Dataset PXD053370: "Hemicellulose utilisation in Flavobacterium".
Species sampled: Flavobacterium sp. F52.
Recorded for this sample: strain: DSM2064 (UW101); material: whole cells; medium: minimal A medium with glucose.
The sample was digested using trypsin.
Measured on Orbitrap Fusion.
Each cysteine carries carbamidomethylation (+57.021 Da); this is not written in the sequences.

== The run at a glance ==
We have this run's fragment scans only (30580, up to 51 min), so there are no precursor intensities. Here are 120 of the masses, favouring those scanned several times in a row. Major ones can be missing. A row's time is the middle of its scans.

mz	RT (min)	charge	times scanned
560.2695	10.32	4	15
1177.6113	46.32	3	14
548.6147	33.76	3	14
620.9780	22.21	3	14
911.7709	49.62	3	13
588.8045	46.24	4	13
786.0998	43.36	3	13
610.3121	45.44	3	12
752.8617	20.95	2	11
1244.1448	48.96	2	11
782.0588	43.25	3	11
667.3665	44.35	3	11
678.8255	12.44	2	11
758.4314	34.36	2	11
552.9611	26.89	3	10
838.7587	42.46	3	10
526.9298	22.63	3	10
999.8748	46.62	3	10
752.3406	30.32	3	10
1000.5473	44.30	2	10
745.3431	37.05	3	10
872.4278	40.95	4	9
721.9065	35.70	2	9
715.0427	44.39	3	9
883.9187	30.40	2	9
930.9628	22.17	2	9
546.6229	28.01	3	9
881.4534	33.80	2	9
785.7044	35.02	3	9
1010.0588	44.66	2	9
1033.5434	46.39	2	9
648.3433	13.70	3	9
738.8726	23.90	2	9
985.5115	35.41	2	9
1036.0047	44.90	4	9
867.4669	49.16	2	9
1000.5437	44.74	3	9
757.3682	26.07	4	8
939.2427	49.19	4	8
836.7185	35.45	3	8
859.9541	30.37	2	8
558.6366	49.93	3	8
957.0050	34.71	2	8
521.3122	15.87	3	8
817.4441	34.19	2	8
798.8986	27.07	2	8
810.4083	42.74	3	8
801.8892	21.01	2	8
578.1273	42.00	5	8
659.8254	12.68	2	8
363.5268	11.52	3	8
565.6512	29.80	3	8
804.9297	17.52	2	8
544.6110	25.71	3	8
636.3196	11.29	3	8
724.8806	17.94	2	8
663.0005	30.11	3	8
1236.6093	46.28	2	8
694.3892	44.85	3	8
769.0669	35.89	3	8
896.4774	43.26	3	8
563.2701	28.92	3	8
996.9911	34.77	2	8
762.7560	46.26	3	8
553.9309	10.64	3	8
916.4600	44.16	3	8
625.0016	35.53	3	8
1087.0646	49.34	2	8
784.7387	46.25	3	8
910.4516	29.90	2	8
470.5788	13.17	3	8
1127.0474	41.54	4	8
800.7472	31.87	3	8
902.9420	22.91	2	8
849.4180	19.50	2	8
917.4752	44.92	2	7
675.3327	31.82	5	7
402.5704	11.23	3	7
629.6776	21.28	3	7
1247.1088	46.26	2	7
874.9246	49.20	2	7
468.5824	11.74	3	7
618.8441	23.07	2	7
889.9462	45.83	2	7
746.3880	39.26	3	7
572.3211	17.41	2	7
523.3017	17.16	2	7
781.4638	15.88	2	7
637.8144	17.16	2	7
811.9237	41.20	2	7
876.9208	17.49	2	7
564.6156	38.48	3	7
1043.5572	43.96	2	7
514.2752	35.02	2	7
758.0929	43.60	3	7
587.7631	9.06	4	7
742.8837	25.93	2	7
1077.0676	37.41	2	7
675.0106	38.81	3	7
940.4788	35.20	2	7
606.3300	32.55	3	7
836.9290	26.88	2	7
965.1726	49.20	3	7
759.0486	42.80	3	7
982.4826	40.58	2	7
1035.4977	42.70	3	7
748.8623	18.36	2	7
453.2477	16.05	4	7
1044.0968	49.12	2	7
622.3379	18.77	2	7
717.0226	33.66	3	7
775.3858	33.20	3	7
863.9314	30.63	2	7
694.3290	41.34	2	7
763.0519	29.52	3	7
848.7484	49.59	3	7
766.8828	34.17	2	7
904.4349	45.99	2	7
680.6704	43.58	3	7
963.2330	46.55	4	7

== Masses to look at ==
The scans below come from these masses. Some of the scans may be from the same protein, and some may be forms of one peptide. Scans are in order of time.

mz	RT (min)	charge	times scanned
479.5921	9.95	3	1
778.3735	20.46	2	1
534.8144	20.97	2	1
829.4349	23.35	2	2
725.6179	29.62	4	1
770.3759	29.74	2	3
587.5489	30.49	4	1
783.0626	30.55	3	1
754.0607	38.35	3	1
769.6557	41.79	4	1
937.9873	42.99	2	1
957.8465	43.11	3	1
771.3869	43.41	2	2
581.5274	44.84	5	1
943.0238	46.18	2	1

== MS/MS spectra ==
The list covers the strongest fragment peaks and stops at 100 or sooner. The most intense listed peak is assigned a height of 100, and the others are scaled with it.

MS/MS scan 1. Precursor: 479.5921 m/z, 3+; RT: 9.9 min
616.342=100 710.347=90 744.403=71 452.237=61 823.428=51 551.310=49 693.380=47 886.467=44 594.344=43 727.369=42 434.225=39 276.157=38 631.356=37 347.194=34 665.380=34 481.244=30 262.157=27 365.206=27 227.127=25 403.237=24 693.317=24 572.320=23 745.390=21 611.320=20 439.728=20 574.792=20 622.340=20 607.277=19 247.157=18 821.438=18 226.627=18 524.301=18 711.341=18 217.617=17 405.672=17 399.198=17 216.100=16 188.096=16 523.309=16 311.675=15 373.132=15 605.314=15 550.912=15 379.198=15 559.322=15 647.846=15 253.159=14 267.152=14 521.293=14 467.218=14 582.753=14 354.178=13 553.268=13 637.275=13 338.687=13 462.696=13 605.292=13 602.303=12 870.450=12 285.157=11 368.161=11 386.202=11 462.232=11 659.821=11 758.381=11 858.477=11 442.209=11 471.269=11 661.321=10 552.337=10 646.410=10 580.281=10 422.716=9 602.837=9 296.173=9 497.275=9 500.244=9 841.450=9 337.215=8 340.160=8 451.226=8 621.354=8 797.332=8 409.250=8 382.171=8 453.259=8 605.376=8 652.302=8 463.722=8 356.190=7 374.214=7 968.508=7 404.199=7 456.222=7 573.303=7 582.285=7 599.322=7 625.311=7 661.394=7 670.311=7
Annotated peaks: 403.237 = y4; 559.322 = y6; 616.342 = y7; 744.403 = y8; 886.467 = y10; 605.314 = y13²⁺; 365.206 = b3; 452.237 = b4; 551.310 = b5; 276.157 = b5²⁺; 622.340 = b6; 311.675 = b6²⁺; 693.380 = b7; 347.194 = b7²⁺; 821.438 = b8; 439.728 = b9²⁺; 574.792 = b12²⁺; 386.202 = y4-NH3; 599.322 = y7-NH3; 727.369 = y8-NH3; 968.508 = y11-NH3; 434.225 = b4-H2O; 217.617 = b4-H2O²⁺; 267.152 = b5-H2O²⁺; 337.215 = a3; 523.309 = a5; 594.344 = a6; 285.157 = int. VNA; 356.190 = int. VNAA
Ranking:
- RAHSVAAQGGVNAAK, 99%
Source protein: succinate dehydrogenase (NU08_1907, A0A444VZQ2, Flavobacterium anhuiense)

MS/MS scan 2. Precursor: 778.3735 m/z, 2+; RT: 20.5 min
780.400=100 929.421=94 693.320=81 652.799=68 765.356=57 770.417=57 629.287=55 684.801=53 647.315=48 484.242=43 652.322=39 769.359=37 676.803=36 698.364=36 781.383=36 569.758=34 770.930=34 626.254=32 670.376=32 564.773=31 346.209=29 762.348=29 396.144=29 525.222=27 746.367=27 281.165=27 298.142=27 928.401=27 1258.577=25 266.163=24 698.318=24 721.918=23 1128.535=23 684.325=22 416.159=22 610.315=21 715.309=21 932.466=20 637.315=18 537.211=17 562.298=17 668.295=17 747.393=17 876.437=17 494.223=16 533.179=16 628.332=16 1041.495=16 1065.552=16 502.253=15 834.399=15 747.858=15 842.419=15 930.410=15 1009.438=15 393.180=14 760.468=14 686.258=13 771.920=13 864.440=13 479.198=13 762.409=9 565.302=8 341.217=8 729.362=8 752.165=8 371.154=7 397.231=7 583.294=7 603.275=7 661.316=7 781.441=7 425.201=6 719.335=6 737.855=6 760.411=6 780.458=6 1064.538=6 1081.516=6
Annotated peaks: 765.356 = y6; 1041.495 = y8; 1128.535 = y9; 564.773 = y9²⁺; 629.287 = y10²⁺; 693.320 = y11²⁺; 628.332 = b6; 1064.538 = y9-CH4SO; 684.325 = y11-H2O²⁺; 684.801 = y11-NH3²⁺; 281.165 = b3-H2O; 610.315 = b6-H2O; 769.359 = parent-H2O²⁺
Ranking:
- GLQESLYEEM[+15.9949]KGR, 99%

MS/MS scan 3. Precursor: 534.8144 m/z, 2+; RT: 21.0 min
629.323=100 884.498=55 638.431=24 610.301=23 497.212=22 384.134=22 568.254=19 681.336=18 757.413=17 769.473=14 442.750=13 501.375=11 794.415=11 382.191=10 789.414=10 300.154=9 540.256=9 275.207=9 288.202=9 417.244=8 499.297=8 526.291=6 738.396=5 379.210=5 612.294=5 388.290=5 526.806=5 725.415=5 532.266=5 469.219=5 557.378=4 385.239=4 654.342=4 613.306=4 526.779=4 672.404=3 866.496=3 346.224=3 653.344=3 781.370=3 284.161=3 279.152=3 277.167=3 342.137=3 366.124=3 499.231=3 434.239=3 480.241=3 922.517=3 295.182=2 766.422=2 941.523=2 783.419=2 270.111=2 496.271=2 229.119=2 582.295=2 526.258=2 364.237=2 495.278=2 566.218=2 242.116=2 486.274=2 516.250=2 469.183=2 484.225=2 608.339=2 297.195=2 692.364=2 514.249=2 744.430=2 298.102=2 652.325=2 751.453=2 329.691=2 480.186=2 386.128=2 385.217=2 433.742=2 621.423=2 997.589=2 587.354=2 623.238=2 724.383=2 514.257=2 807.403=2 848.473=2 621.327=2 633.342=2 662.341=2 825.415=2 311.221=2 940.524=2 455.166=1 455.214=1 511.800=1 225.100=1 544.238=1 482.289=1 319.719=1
Annotated peaks: 275.207 = y2; 388.290 = y3; 501.375 = y4; 638.431 = y5; 319.719 = y5²⁺; 769.473 = y6; 385.239 = y6²⁺; 884.498 = y7; 442.750 = y7²⁺; 997.589 = y8; 499.297 = y8²⁺; 300.154 = b3; 568.254 = b5; 681.336 = b6; 794.415 = b7; 922.517 = b8; 866.496 = y7-H2O; 433.742 = y7-H2O²⁺; 434.239 = y7-NH3²⁺; 540.256 = a5; 653.344 = a6; 766.422 = a7; 382.191 = int. MHL; 384.134 = int. DMH; 497.212 = int. IDMH
Ranking:
- AIDMHLLKK, 99%
Source protein: LytTR family two component transcriptional regulator (yehT_6, A0A1G5GVA4, Flavobacterium anhuiense)

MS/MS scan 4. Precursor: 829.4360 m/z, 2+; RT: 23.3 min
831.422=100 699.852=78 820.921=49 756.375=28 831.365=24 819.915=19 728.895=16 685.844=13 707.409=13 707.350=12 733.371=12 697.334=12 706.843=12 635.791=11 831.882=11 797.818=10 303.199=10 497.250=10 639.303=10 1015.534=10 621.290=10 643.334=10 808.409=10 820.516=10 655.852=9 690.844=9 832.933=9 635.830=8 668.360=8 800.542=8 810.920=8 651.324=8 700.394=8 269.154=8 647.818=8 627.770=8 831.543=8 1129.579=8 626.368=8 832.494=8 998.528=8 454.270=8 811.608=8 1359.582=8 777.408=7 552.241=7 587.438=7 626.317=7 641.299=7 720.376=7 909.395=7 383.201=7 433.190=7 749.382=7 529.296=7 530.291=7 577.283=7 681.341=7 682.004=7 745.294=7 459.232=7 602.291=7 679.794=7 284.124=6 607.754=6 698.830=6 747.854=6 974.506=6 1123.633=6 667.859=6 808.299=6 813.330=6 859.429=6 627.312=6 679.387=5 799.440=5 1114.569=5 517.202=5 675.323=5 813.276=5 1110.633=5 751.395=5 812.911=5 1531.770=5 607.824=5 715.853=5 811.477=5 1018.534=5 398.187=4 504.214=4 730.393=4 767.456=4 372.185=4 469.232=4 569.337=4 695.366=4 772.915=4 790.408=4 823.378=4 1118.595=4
Annotated peaks: 303.199 = y3; 529.296 = y5; 643.334 = y6; 799.440 = y7; 1123.633 = y10; 700.394 = y12²⁺; 728.895 = y13²⁺; 372.185 = b4; 859.429 = b8; 1015.534 = b9; 1129.579 = b10; 706.843 = b13²⁺; 756.375 = b14²⁺; 626.317 = y6-NH3; 720.376 = y13-NH3²⁺; 820.921 = parent-NH3²⁺; 707.350 = b13²⁺+i
Ranking:
- NSGLYNPIRNPEGVK, 99%

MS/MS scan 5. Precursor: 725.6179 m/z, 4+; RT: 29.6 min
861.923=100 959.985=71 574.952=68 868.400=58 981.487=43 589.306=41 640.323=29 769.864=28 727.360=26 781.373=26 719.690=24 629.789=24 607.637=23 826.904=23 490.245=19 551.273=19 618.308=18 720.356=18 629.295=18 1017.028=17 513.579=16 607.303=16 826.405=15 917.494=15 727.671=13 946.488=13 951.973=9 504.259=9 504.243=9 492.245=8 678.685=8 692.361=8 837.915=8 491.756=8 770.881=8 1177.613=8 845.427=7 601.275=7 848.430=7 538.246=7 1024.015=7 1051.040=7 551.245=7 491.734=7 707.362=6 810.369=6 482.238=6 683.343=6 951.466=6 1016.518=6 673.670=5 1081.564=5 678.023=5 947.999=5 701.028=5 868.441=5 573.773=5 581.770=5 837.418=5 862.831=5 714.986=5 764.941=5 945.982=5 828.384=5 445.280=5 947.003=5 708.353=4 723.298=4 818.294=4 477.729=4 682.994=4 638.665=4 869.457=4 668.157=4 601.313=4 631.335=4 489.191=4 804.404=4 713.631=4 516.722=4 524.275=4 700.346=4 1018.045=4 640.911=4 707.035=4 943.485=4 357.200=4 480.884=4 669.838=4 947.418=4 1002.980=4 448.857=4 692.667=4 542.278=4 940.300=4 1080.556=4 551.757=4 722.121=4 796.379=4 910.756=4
Annotated peaks: 490.245 = y4; 618.308 = y5; 781.373 = y6; 868.400 = y7; 981.487 = y8; 1080.556 = y9; 1177.613 = y10; 589.306 = y10²⁺; 947.999 = y16²⁺; 769.864 = b12²⁺; 513.579 = b12³⁺; 826.405 = b13²⁺; 551.273 = b13³⁺; 861.923 = b14²⁺; 574.952 = b14³⁺; 607.303 = b15³⁺; 959.985 = b16²⁺; 640.323 = b16³⁺; 1016.518 = b17²⁺; 678.023 = b17³⁺; 707.035 = b18³⁺; 601.275 = y5-NH3; 482.238 = y8-H2O²⁺; 629.789 = b10-H2O²⁺; 951.466 = b16-NH3²⁺; 1051.040 = b18-H2O²⁺; 492.245 = int. ISYQ; 607.637 = b15³⁺+i; 826.904 = b13²⁺+i; 951.973 = b16-NH3²⁺+i
Ranking:
- SHRPFEHNDRYVIAPVISYQIDDK, 90%

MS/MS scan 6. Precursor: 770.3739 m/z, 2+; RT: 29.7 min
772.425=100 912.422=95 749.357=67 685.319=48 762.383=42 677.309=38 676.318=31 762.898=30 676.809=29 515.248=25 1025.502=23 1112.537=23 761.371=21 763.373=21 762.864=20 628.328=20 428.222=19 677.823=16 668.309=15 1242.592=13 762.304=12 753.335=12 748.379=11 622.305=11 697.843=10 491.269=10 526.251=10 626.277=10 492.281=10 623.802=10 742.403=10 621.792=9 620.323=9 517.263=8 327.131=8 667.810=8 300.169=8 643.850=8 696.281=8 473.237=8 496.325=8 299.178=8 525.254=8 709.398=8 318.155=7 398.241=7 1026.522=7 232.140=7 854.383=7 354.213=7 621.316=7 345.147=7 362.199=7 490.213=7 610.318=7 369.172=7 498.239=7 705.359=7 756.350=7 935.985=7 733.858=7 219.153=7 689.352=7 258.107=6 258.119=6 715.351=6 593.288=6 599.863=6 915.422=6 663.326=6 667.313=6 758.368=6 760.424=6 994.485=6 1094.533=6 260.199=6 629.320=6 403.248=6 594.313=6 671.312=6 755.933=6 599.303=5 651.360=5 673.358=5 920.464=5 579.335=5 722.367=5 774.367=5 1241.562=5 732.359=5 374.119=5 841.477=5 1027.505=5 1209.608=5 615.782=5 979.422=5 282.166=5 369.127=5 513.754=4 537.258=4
Compared with scan 2, the neutral mass is about 16.00 Da lighter. Recurring here: that scan's b6. Moved by the same mass, divided by the ion's charge: scan 2's y6 to 749.357, y8 to 1025.502, y9 to 1112.537, y11²⁺ to 685.319.
Annotated peaks: 232.140 = y2; 491.269 = y4; 620.323 = y5; 749.357 = y6; 912.422 = y7; 1025.502 = y8; 1112.537 = y9; 1241.562 = y10; 685.319 = y11²⁺; 428.222 = b4; 515.248 = b5; 628.328 = b6; 1094.533 = y9-H2O; 676.318 = y11-H2O²⁺; 676.809 = y11-NH3²⁺; 610.318 = b6-H2O; 774.367 = b7-NH3; 761.371 = parent-H2O²⁺; 677.309 = y11-NH3²⁺+i
Ranking:
- GLQESLYEEMKGR, 99%

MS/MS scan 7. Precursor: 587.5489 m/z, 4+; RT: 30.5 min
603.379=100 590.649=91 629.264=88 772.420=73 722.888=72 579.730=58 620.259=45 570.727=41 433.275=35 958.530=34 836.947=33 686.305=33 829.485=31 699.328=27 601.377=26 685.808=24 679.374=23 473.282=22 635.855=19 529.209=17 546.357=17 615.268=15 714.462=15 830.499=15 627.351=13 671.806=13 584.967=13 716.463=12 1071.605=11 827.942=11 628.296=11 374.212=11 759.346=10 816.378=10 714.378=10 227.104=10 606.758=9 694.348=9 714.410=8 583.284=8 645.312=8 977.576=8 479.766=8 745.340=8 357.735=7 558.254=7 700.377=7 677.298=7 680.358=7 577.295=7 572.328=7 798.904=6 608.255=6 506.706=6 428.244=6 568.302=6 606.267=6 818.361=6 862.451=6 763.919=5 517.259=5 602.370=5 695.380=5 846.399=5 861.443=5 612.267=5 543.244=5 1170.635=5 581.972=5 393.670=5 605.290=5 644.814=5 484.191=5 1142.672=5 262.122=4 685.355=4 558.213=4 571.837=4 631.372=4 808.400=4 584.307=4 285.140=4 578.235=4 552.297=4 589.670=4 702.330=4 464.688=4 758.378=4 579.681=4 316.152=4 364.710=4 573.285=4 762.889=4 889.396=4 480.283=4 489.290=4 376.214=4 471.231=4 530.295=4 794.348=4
Annotated peaks: 433.275 = y4; 546.357 = y5; 603.379 = y6; 716.463 = y7; 830.499 = y8; 977.576 = y9; 489.290 = y9²⁺; 464.688 = b7²⁺; 529.209 = b8²⁺; 579.730 = b9²⁺; 629.264 = b10²⁺; 685.808 = b11²⁺; 759.346 = b12²⁺; 480.283 = y9-H2O²⁺; 570.727 = b9-H2O²⁺; 620.259 = b10-H2O²⁺; 677.298 = b11-NH3²⁺; 583.284 = parent-NH3⁴⁺; 686.305 = b11²⁺+i
Ranking:
- FHDNYHNETVIFNIGITGKK, 99%

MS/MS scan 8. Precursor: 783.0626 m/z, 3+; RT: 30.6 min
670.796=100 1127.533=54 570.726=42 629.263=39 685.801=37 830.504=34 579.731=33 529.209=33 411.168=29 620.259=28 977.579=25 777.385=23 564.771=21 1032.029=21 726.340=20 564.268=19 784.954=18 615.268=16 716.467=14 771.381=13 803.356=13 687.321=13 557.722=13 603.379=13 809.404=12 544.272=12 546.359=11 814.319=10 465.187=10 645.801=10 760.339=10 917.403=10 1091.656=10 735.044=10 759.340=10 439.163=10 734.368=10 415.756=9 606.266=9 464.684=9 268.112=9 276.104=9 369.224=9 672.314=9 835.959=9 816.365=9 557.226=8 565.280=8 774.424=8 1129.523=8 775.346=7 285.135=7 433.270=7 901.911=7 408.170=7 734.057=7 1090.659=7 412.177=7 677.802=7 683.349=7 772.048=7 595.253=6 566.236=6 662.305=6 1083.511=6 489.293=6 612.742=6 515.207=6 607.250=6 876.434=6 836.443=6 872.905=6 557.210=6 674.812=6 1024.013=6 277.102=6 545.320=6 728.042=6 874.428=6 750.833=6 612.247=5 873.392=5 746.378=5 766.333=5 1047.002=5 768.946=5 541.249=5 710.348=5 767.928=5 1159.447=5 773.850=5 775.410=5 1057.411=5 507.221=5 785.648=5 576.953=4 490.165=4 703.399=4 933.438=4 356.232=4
Same neutral mass as scan 7, in a different charge state and at about the same time. The peaks in common include scan 7's b12²⁺, y4, y5, y6, y7, y8, y9 and y9²⁺.
Annotated peaks: 433.270 = y4; 546.359 = y5; 603.379 = y6; 716.467 = y7; 830.504 = y8; 415.756 = y8²⁺; 977.579 = y9; 489.293 = y9²⁺; 1090.659 = y10; 835.959 = y15²⁺; 1032.029 = y18²⁺; 285.135 = b2; 814.319 = b6; 464.684 = b7²⁺; 1057.411 = b8; 529.209 = b8²⁺; 579.731 = b9²⁺; 629.263 = b10²⁺; 685.801 = b11²⁺; 759.340 = b12²⁺; 816.365 = b13²⁺; 872.905 = b14²⁺; 570.726 = b9-H2O²⁺; 620.259 = b10-H2O²⁺; 750.833 = b12-NH3²⁺; 777.385 = parent-NH3³⁺; 465.187 = b7²⁺+i
Ranking:
- FHDNYHNETVIFNIGITGKK, 99%

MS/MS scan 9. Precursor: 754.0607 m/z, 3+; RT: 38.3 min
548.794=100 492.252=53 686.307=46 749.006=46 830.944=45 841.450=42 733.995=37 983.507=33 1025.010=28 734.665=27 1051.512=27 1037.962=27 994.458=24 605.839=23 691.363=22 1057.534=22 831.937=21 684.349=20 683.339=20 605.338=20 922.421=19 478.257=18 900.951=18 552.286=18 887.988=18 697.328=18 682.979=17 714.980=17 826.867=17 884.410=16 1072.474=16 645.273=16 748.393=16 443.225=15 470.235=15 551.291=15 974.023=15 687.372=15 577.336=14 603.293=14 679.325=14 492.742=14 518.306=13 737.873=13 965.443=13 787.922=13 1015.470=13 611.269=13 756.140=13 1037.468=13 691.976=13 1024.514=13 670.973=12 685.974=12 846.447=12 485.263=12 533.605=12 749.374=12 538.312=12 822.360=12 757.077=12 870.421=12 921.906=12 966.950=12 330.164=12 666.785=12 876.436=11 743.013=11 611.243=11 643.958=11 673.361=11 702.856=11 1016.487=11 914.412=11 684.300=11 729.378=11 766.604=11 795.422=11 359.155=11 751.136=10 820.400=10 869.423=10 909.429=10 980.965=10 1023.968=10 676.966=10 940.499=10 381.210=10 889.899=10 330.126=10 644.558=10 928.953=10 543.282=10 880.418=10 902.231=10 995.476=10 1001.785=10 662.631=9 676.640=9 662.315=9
Annotated peaks: 1051.512 = y10; 841.450 = y16²⁺; 1024.514 = y19²⁺; 683.339 = y19³⁺; 846.447 = b8; 983.507 = b9; 492.252 = b9²⁺; 548.794 = b10²⁺; 605.338 = b11²⁺; 691.363 = b13²⁺; 900.951 = b17²⁺; 1057.534 = b20²⁺; 330.164 = y3-NH3; 748.393 = parent-NH3³⁺; 518.306 = int. PGLHL; 605.839 = b11²⁺+i; 1025.010 = y19²⁺+i
Ranking:
- LVNN[+0.9840]HPGLHLIGDFSNAIEAK, 45%
- LVN[+0.9840]NHPGLHLIGDFSNAIEAK, 30%
Same sequence; the site is what is uncertain.
Source protein: LytTR family two component transcriptional regulator (yehT_6, A0A1G5GVA4, Flavobacterium anhuiense), if the peptide is right

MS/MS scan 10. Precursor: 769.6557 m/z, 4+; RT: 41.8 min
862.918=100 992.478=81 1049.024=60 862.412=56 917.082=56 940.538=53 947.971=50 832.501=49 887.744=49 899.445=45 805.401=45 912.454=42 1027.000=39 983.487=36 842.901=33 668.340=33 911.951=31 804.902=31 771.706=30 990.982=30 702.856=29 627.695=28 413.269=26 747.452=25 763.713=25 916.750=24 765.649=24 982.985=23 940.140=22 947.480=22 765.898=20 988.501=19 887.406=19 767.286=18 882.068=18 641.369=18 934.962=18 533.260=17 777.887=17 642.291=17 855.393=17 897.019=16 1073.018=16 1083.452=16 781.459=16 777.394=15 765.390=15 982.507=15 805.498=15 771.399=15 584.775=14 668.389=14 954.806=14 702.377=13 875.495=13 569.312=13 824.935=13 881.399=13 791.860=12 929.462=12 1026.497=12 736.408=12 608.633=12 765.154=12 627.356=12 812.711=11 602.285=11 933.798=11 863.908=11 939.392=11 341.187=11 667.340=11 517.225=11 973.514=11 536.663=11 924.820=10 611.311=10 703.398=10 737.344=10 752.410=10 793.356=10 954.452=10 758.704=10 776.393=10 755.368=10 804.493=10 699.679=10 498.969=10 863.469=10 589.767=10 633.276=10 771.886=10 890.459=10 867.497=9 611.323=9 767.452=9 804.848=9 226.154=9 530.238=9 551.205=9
Annotated peaks: 747.452 = y13²⁺; 832.501 = y15²⁺; 897.019 = y16²⁺; 940.538 = y17²⁺; 627.356 = y17³⁺; 530.238 = b5; 939.392 = b8; 1083.452 = b10; 642.291 = b12²⁺; 791.860 = b15²⁺; 890.459 = b25³⁺; 589.767 = b11-H2O²⁺; 633.276 = b12-H2O²⁺; 765.154 = parent-H2O⁴⁺; 765.390 = parent-NH3⁴⁺
Ranking:
- TGFSHFFN[+0.9840]GSISEGLVNHAVRPVITFKI, 75%

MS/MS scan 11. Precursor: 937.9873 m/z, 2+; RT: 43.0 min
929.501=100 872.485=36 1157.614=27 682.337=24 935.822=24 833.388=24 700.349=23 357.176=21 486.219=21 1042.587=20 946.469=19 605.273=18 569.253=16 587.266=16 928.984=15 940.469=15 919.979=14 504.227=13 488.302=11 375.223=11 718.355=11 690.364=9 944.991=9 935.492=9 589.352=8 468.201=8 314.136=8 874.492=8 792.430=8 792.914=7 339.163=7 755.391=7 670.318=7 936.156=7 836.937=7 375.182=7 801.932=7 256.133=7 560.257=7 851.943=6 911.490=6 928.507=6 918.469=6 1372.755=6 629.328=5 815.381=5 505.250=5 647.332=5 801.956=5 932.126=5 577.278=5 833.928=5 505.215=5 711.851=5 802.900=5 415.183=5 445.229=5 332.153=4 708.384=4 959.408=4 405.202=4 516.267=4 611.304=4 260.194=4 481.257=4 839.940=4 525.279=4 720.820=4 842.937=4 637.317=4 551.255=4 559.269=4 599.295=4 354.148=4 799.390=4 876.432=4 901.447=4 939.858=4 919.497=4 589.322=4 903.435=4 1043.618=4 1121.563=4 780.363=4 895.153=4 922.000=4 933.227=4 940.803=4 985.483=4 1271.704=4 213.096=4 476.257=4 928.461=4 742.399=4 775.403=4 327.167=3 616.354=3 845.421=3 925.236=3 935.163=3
Annotated peaks: 260.194 = y2; 375.223 = y3; 488.302 = y4; 589.352 = y5; 872.485 = y7; 929.501 = y8; 1042.587 = y9; 1157.614 = y10; 851.943 = y15²⁺; 375.182 = b4; 504.227 = b5; 605.273 = b6; 718.355 = b7; 833.388 = b8; 946.469 = b9; 911.490 = y8-H2O; 792.430 = y14-H2O²⁺; 792.914 = y14-NH3²⁺; 842.937 = y15-H2O²⁺; 256.133 = b3-H2O; 357.176 = b4-H2O; 486.219 = b5-H2O; 587.266 = b6-H2O; 700.349 = b7-H2O; 815.381 = b8-H2O; 928.461 = b9-H2O; 985.483 = b10-H2O; 577.278 = a6; 690.364 = a7; 918.469 = a9; 928.984 = parent-H2O²⁺; 445.229 = int. TETL
Ranking:
- ATTTETLDLGPWTLDIK, 99%

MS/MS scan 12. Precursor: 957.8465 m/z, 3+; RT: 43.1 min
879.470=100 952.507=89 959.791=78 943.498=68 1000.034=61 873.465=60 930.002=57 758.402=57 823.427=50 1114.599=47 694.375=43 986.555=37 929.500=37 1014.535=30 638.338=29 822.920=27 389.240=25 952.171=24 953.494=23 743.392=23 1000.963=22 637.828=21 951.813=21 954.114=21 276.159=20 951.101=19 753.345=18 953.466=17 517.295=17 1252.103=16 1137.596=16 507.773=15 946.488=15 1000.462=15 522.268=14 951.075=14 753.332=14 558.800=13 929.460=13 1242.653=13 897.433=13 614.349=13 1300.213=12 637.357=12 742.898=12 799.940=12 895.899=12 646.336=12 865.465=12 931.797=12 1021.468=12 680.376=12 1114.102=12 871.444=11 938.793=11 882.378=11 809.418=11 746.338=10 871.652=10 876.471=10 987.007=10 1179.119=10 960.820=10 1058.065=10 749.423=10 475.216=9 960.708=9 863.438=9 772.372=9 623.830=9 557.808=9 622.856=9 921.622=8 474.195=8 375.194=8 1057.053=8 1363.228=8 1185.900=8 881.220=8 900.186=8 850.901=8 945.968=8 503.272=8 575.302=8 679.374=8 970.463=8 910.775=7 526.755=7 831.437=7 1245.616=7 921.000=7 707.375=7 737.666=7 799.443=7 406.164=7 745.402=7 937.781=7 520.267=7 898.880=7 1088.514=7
Annotated peaks: 276.159 = y2; 389.240 = y3; 517.295 = y4; 646.336 = y5; 873.465 = y7; 986.555 = y8; 1114.599 = y9; 557.808 = y9²⁺; 614.349 = y10²⁺; 742.898 = y12²⁺; 799.443 = y13²⁺; 929.500 = y15²⁺; 987.007 = y16²⁺; 1014.535 = b9; 507.773 = b9²⁺; 637.828 = b11²⁺; 694.375 = b12²⁺; 758.402 = b13²⁺; 822.920 = b14²⁺; 879.470 = b15²⁺; 943.498 = b16²⁺; 1000.034 = b17²⁺; 1057.053 = b18²⁺; 1363.228 = b23²⁺; 921.000 = y15-NH3²⁺; 952.171 = parent-NH3³⁺; 475.216 = int. VDPY; 799.940 = y13²⁺+i; 823.427 = b14²⁺+i; 930.002 = y15²⁺+i
Ranking:
- KIKDDSLVDPYIQELQLNLEQIEK, 99%

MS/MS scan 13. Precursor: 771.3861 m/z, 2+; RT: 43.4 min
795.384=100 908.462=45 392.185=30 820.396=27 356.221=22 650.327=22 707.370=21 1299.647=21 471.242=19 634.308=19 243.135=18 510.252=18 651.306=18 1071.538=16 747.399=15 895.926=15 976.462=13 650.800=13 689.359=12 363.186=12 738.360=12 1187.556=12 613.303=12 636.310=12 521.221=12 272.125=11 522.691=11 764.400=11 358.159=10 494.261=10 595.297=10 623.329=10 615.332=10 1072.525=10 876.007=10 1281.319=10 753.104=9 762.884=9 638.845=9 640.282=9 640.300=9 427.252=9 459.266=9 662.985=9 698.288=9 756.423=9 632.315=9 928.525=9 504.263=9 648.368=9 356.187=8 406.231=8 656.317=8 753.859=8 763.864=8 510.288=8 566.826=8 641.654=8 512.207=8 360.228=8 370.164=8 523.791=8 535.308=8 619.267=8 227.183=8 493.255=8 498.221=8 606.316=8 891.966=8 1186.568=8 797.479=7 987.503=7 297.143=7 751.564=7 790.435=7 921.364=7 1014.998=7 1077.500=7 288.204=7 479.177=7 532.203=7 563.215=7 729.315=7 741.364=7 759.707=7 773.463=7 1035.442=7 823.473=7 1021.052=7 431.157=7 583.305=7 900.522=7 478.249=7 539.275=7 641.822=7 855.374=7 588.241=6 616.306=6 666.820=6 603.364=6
Annotated peaks: 363.186 = y3; 510.252 = y4; 623.329 = y5; 738.360 = y6; 795.384 = y7; 908.462 = y8; 1071.538 = y9; 1186.568 = y10; 1299.647 = y11; 650.327 = y11²⁺; 243.135 = b2; 356.221 = b3; 471.242 = b4; 634.308 = b5; 747.399 = b6; 606.316 = y5-NH3; 641.822 = y11-NH3²⁺; 616.306 = b5-H2O; 762.884 = parent-NH3²⁺; 358.159 = int. ELD; 521.221 = int. ELDY
Ranking:
- IELDYLGDIFESK, 99%

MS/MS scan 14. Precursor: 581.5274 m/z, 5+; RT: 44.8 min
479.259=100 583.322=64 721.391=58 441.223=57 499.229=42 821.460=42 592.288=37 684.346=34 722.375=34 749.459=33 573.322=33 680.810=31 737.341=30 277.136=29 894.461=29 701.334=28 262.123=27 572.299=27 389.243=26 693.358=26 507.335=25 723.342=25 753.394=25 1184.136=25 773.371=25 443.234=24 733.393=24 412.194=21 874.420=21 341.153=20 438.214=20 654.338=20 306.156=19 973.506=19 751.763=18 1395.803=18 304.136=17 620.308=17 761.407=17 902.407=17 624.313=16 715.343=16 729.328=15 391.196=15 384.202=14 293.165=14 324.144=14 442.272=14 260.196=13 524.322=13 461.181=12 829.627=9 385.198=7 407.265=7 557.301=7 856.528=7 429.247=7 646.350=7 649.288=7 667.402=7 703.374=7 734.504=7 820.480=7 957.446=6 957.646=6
Annotated peaks: 260.196 = y2; 407.265 = y3; 957.646 = y8; 620.308 = b6; 733.393 = b7; 722.375 = b13²⁺
Ranking:
- IPNTGHLPHIESFDQFIKPLIVFLK, 90%

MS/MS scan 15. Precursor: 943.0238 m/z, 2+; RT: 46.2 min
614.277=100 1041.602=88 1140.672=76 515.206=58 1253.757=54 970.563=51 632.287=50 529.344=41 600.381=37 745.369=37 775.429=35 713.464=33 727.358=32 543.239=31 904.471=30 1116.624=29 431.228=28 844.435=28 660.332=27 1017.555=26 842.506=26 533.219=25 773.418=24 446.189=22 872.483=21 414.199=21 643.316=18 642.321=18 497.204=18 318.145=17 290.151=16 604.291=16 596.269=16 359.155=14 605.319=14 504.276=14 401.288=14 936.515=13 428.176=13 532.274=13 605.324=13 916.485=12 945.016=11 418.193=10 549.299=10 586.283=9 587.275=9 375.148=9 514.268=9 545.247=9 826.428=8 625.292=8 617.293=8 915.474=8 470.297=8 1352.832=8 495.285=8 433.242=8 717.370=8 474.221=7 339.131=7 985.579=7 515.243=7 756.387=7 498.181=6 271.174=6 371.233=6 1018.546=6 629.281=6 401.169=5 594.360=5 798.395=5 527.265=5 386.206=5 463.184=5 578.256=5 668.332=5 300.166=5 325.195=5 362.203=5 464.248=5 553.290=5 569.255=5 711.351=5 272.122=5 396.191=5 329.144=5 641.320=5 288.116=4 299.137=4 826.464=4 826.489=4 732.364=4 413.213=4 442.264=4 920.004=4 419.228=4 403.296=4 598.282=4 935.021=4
Annotated peaks: 401.288 = y3; 529.344 = y4; 600.381 = y5; 713.464 = y6; 842.506 = y7; 970.563 = y8; 1041.602 = y9; 1140.672 = y10; 1253.757 = y11; 1352.832 = y12; 375.148 = b4; 446.189 = b5; 533.219 = b6; 632.287 = b7; 745.369 = b8; 844.435 = b9; 915.474 = b10; 271.174 = y2-NH3; 428.176 = b5-H2O; 515.206 = b6-H2O; 614.277 = b7-H2O; 727.358 = b8-H2O; 826.428 = b9-H2O; 418.193 = a5; 604.291 = a7; 272.122 = int. AEA; 288.116 = int. SAE; 329.144 = int. AQE; 359.155 = int. SAEA
Ranking:
- SSAEASVIVAQEIAQLIR, 99%

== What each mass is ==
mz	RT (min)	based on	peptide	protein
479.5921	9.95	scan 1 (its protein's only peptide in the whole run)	RAHSVAAQGGVNAAK	succinate dehydrogenase (A0A444VZQ2) (rests on one peptide)
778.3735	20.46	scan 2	GLQESLYEEM[+15.9949]KGR	-
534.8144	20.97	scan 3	AIDMHLLKK	LytTR family two component transcriptional regulator (A0A1G5GVA4)
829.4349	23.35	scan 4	NSGLYNPIRNPEGVK	-
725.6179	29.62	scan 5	SHRPFEHNDRYVIAPVISYQIDDK	-
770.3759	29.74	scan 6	GLQESLYEEMKGR	-
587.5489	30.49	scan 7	FHDNYHNETVIFNIGITGKK	-
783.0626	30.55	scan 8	FHDNYHNETVIFNIGITGKK	-
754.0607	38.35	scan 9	LVNN[+0.9840]HPGLHLIGDFSNAIEAK (only a guess)	LytTR family two component transcriptional regulator (A0A1G5GVA4), if the peptide is right
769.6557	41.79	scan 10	TGFSHFFN[+0.9840]GSISEGLVNHAVRPVITFKI (uncertain)	-
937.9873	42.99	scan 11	ATTTETLDLGPWTLDIK	-
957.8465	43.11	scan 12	KIKDDSLVDPYIQELQLNLEQIEK	-
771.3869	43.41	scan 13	IELDYLGDIFESK	-
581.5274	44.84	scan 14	IPNTGHLPHIESFDQFIKPLIVFLK	-
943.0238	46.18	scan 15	SSAEASVIVAQEIAQLIR	-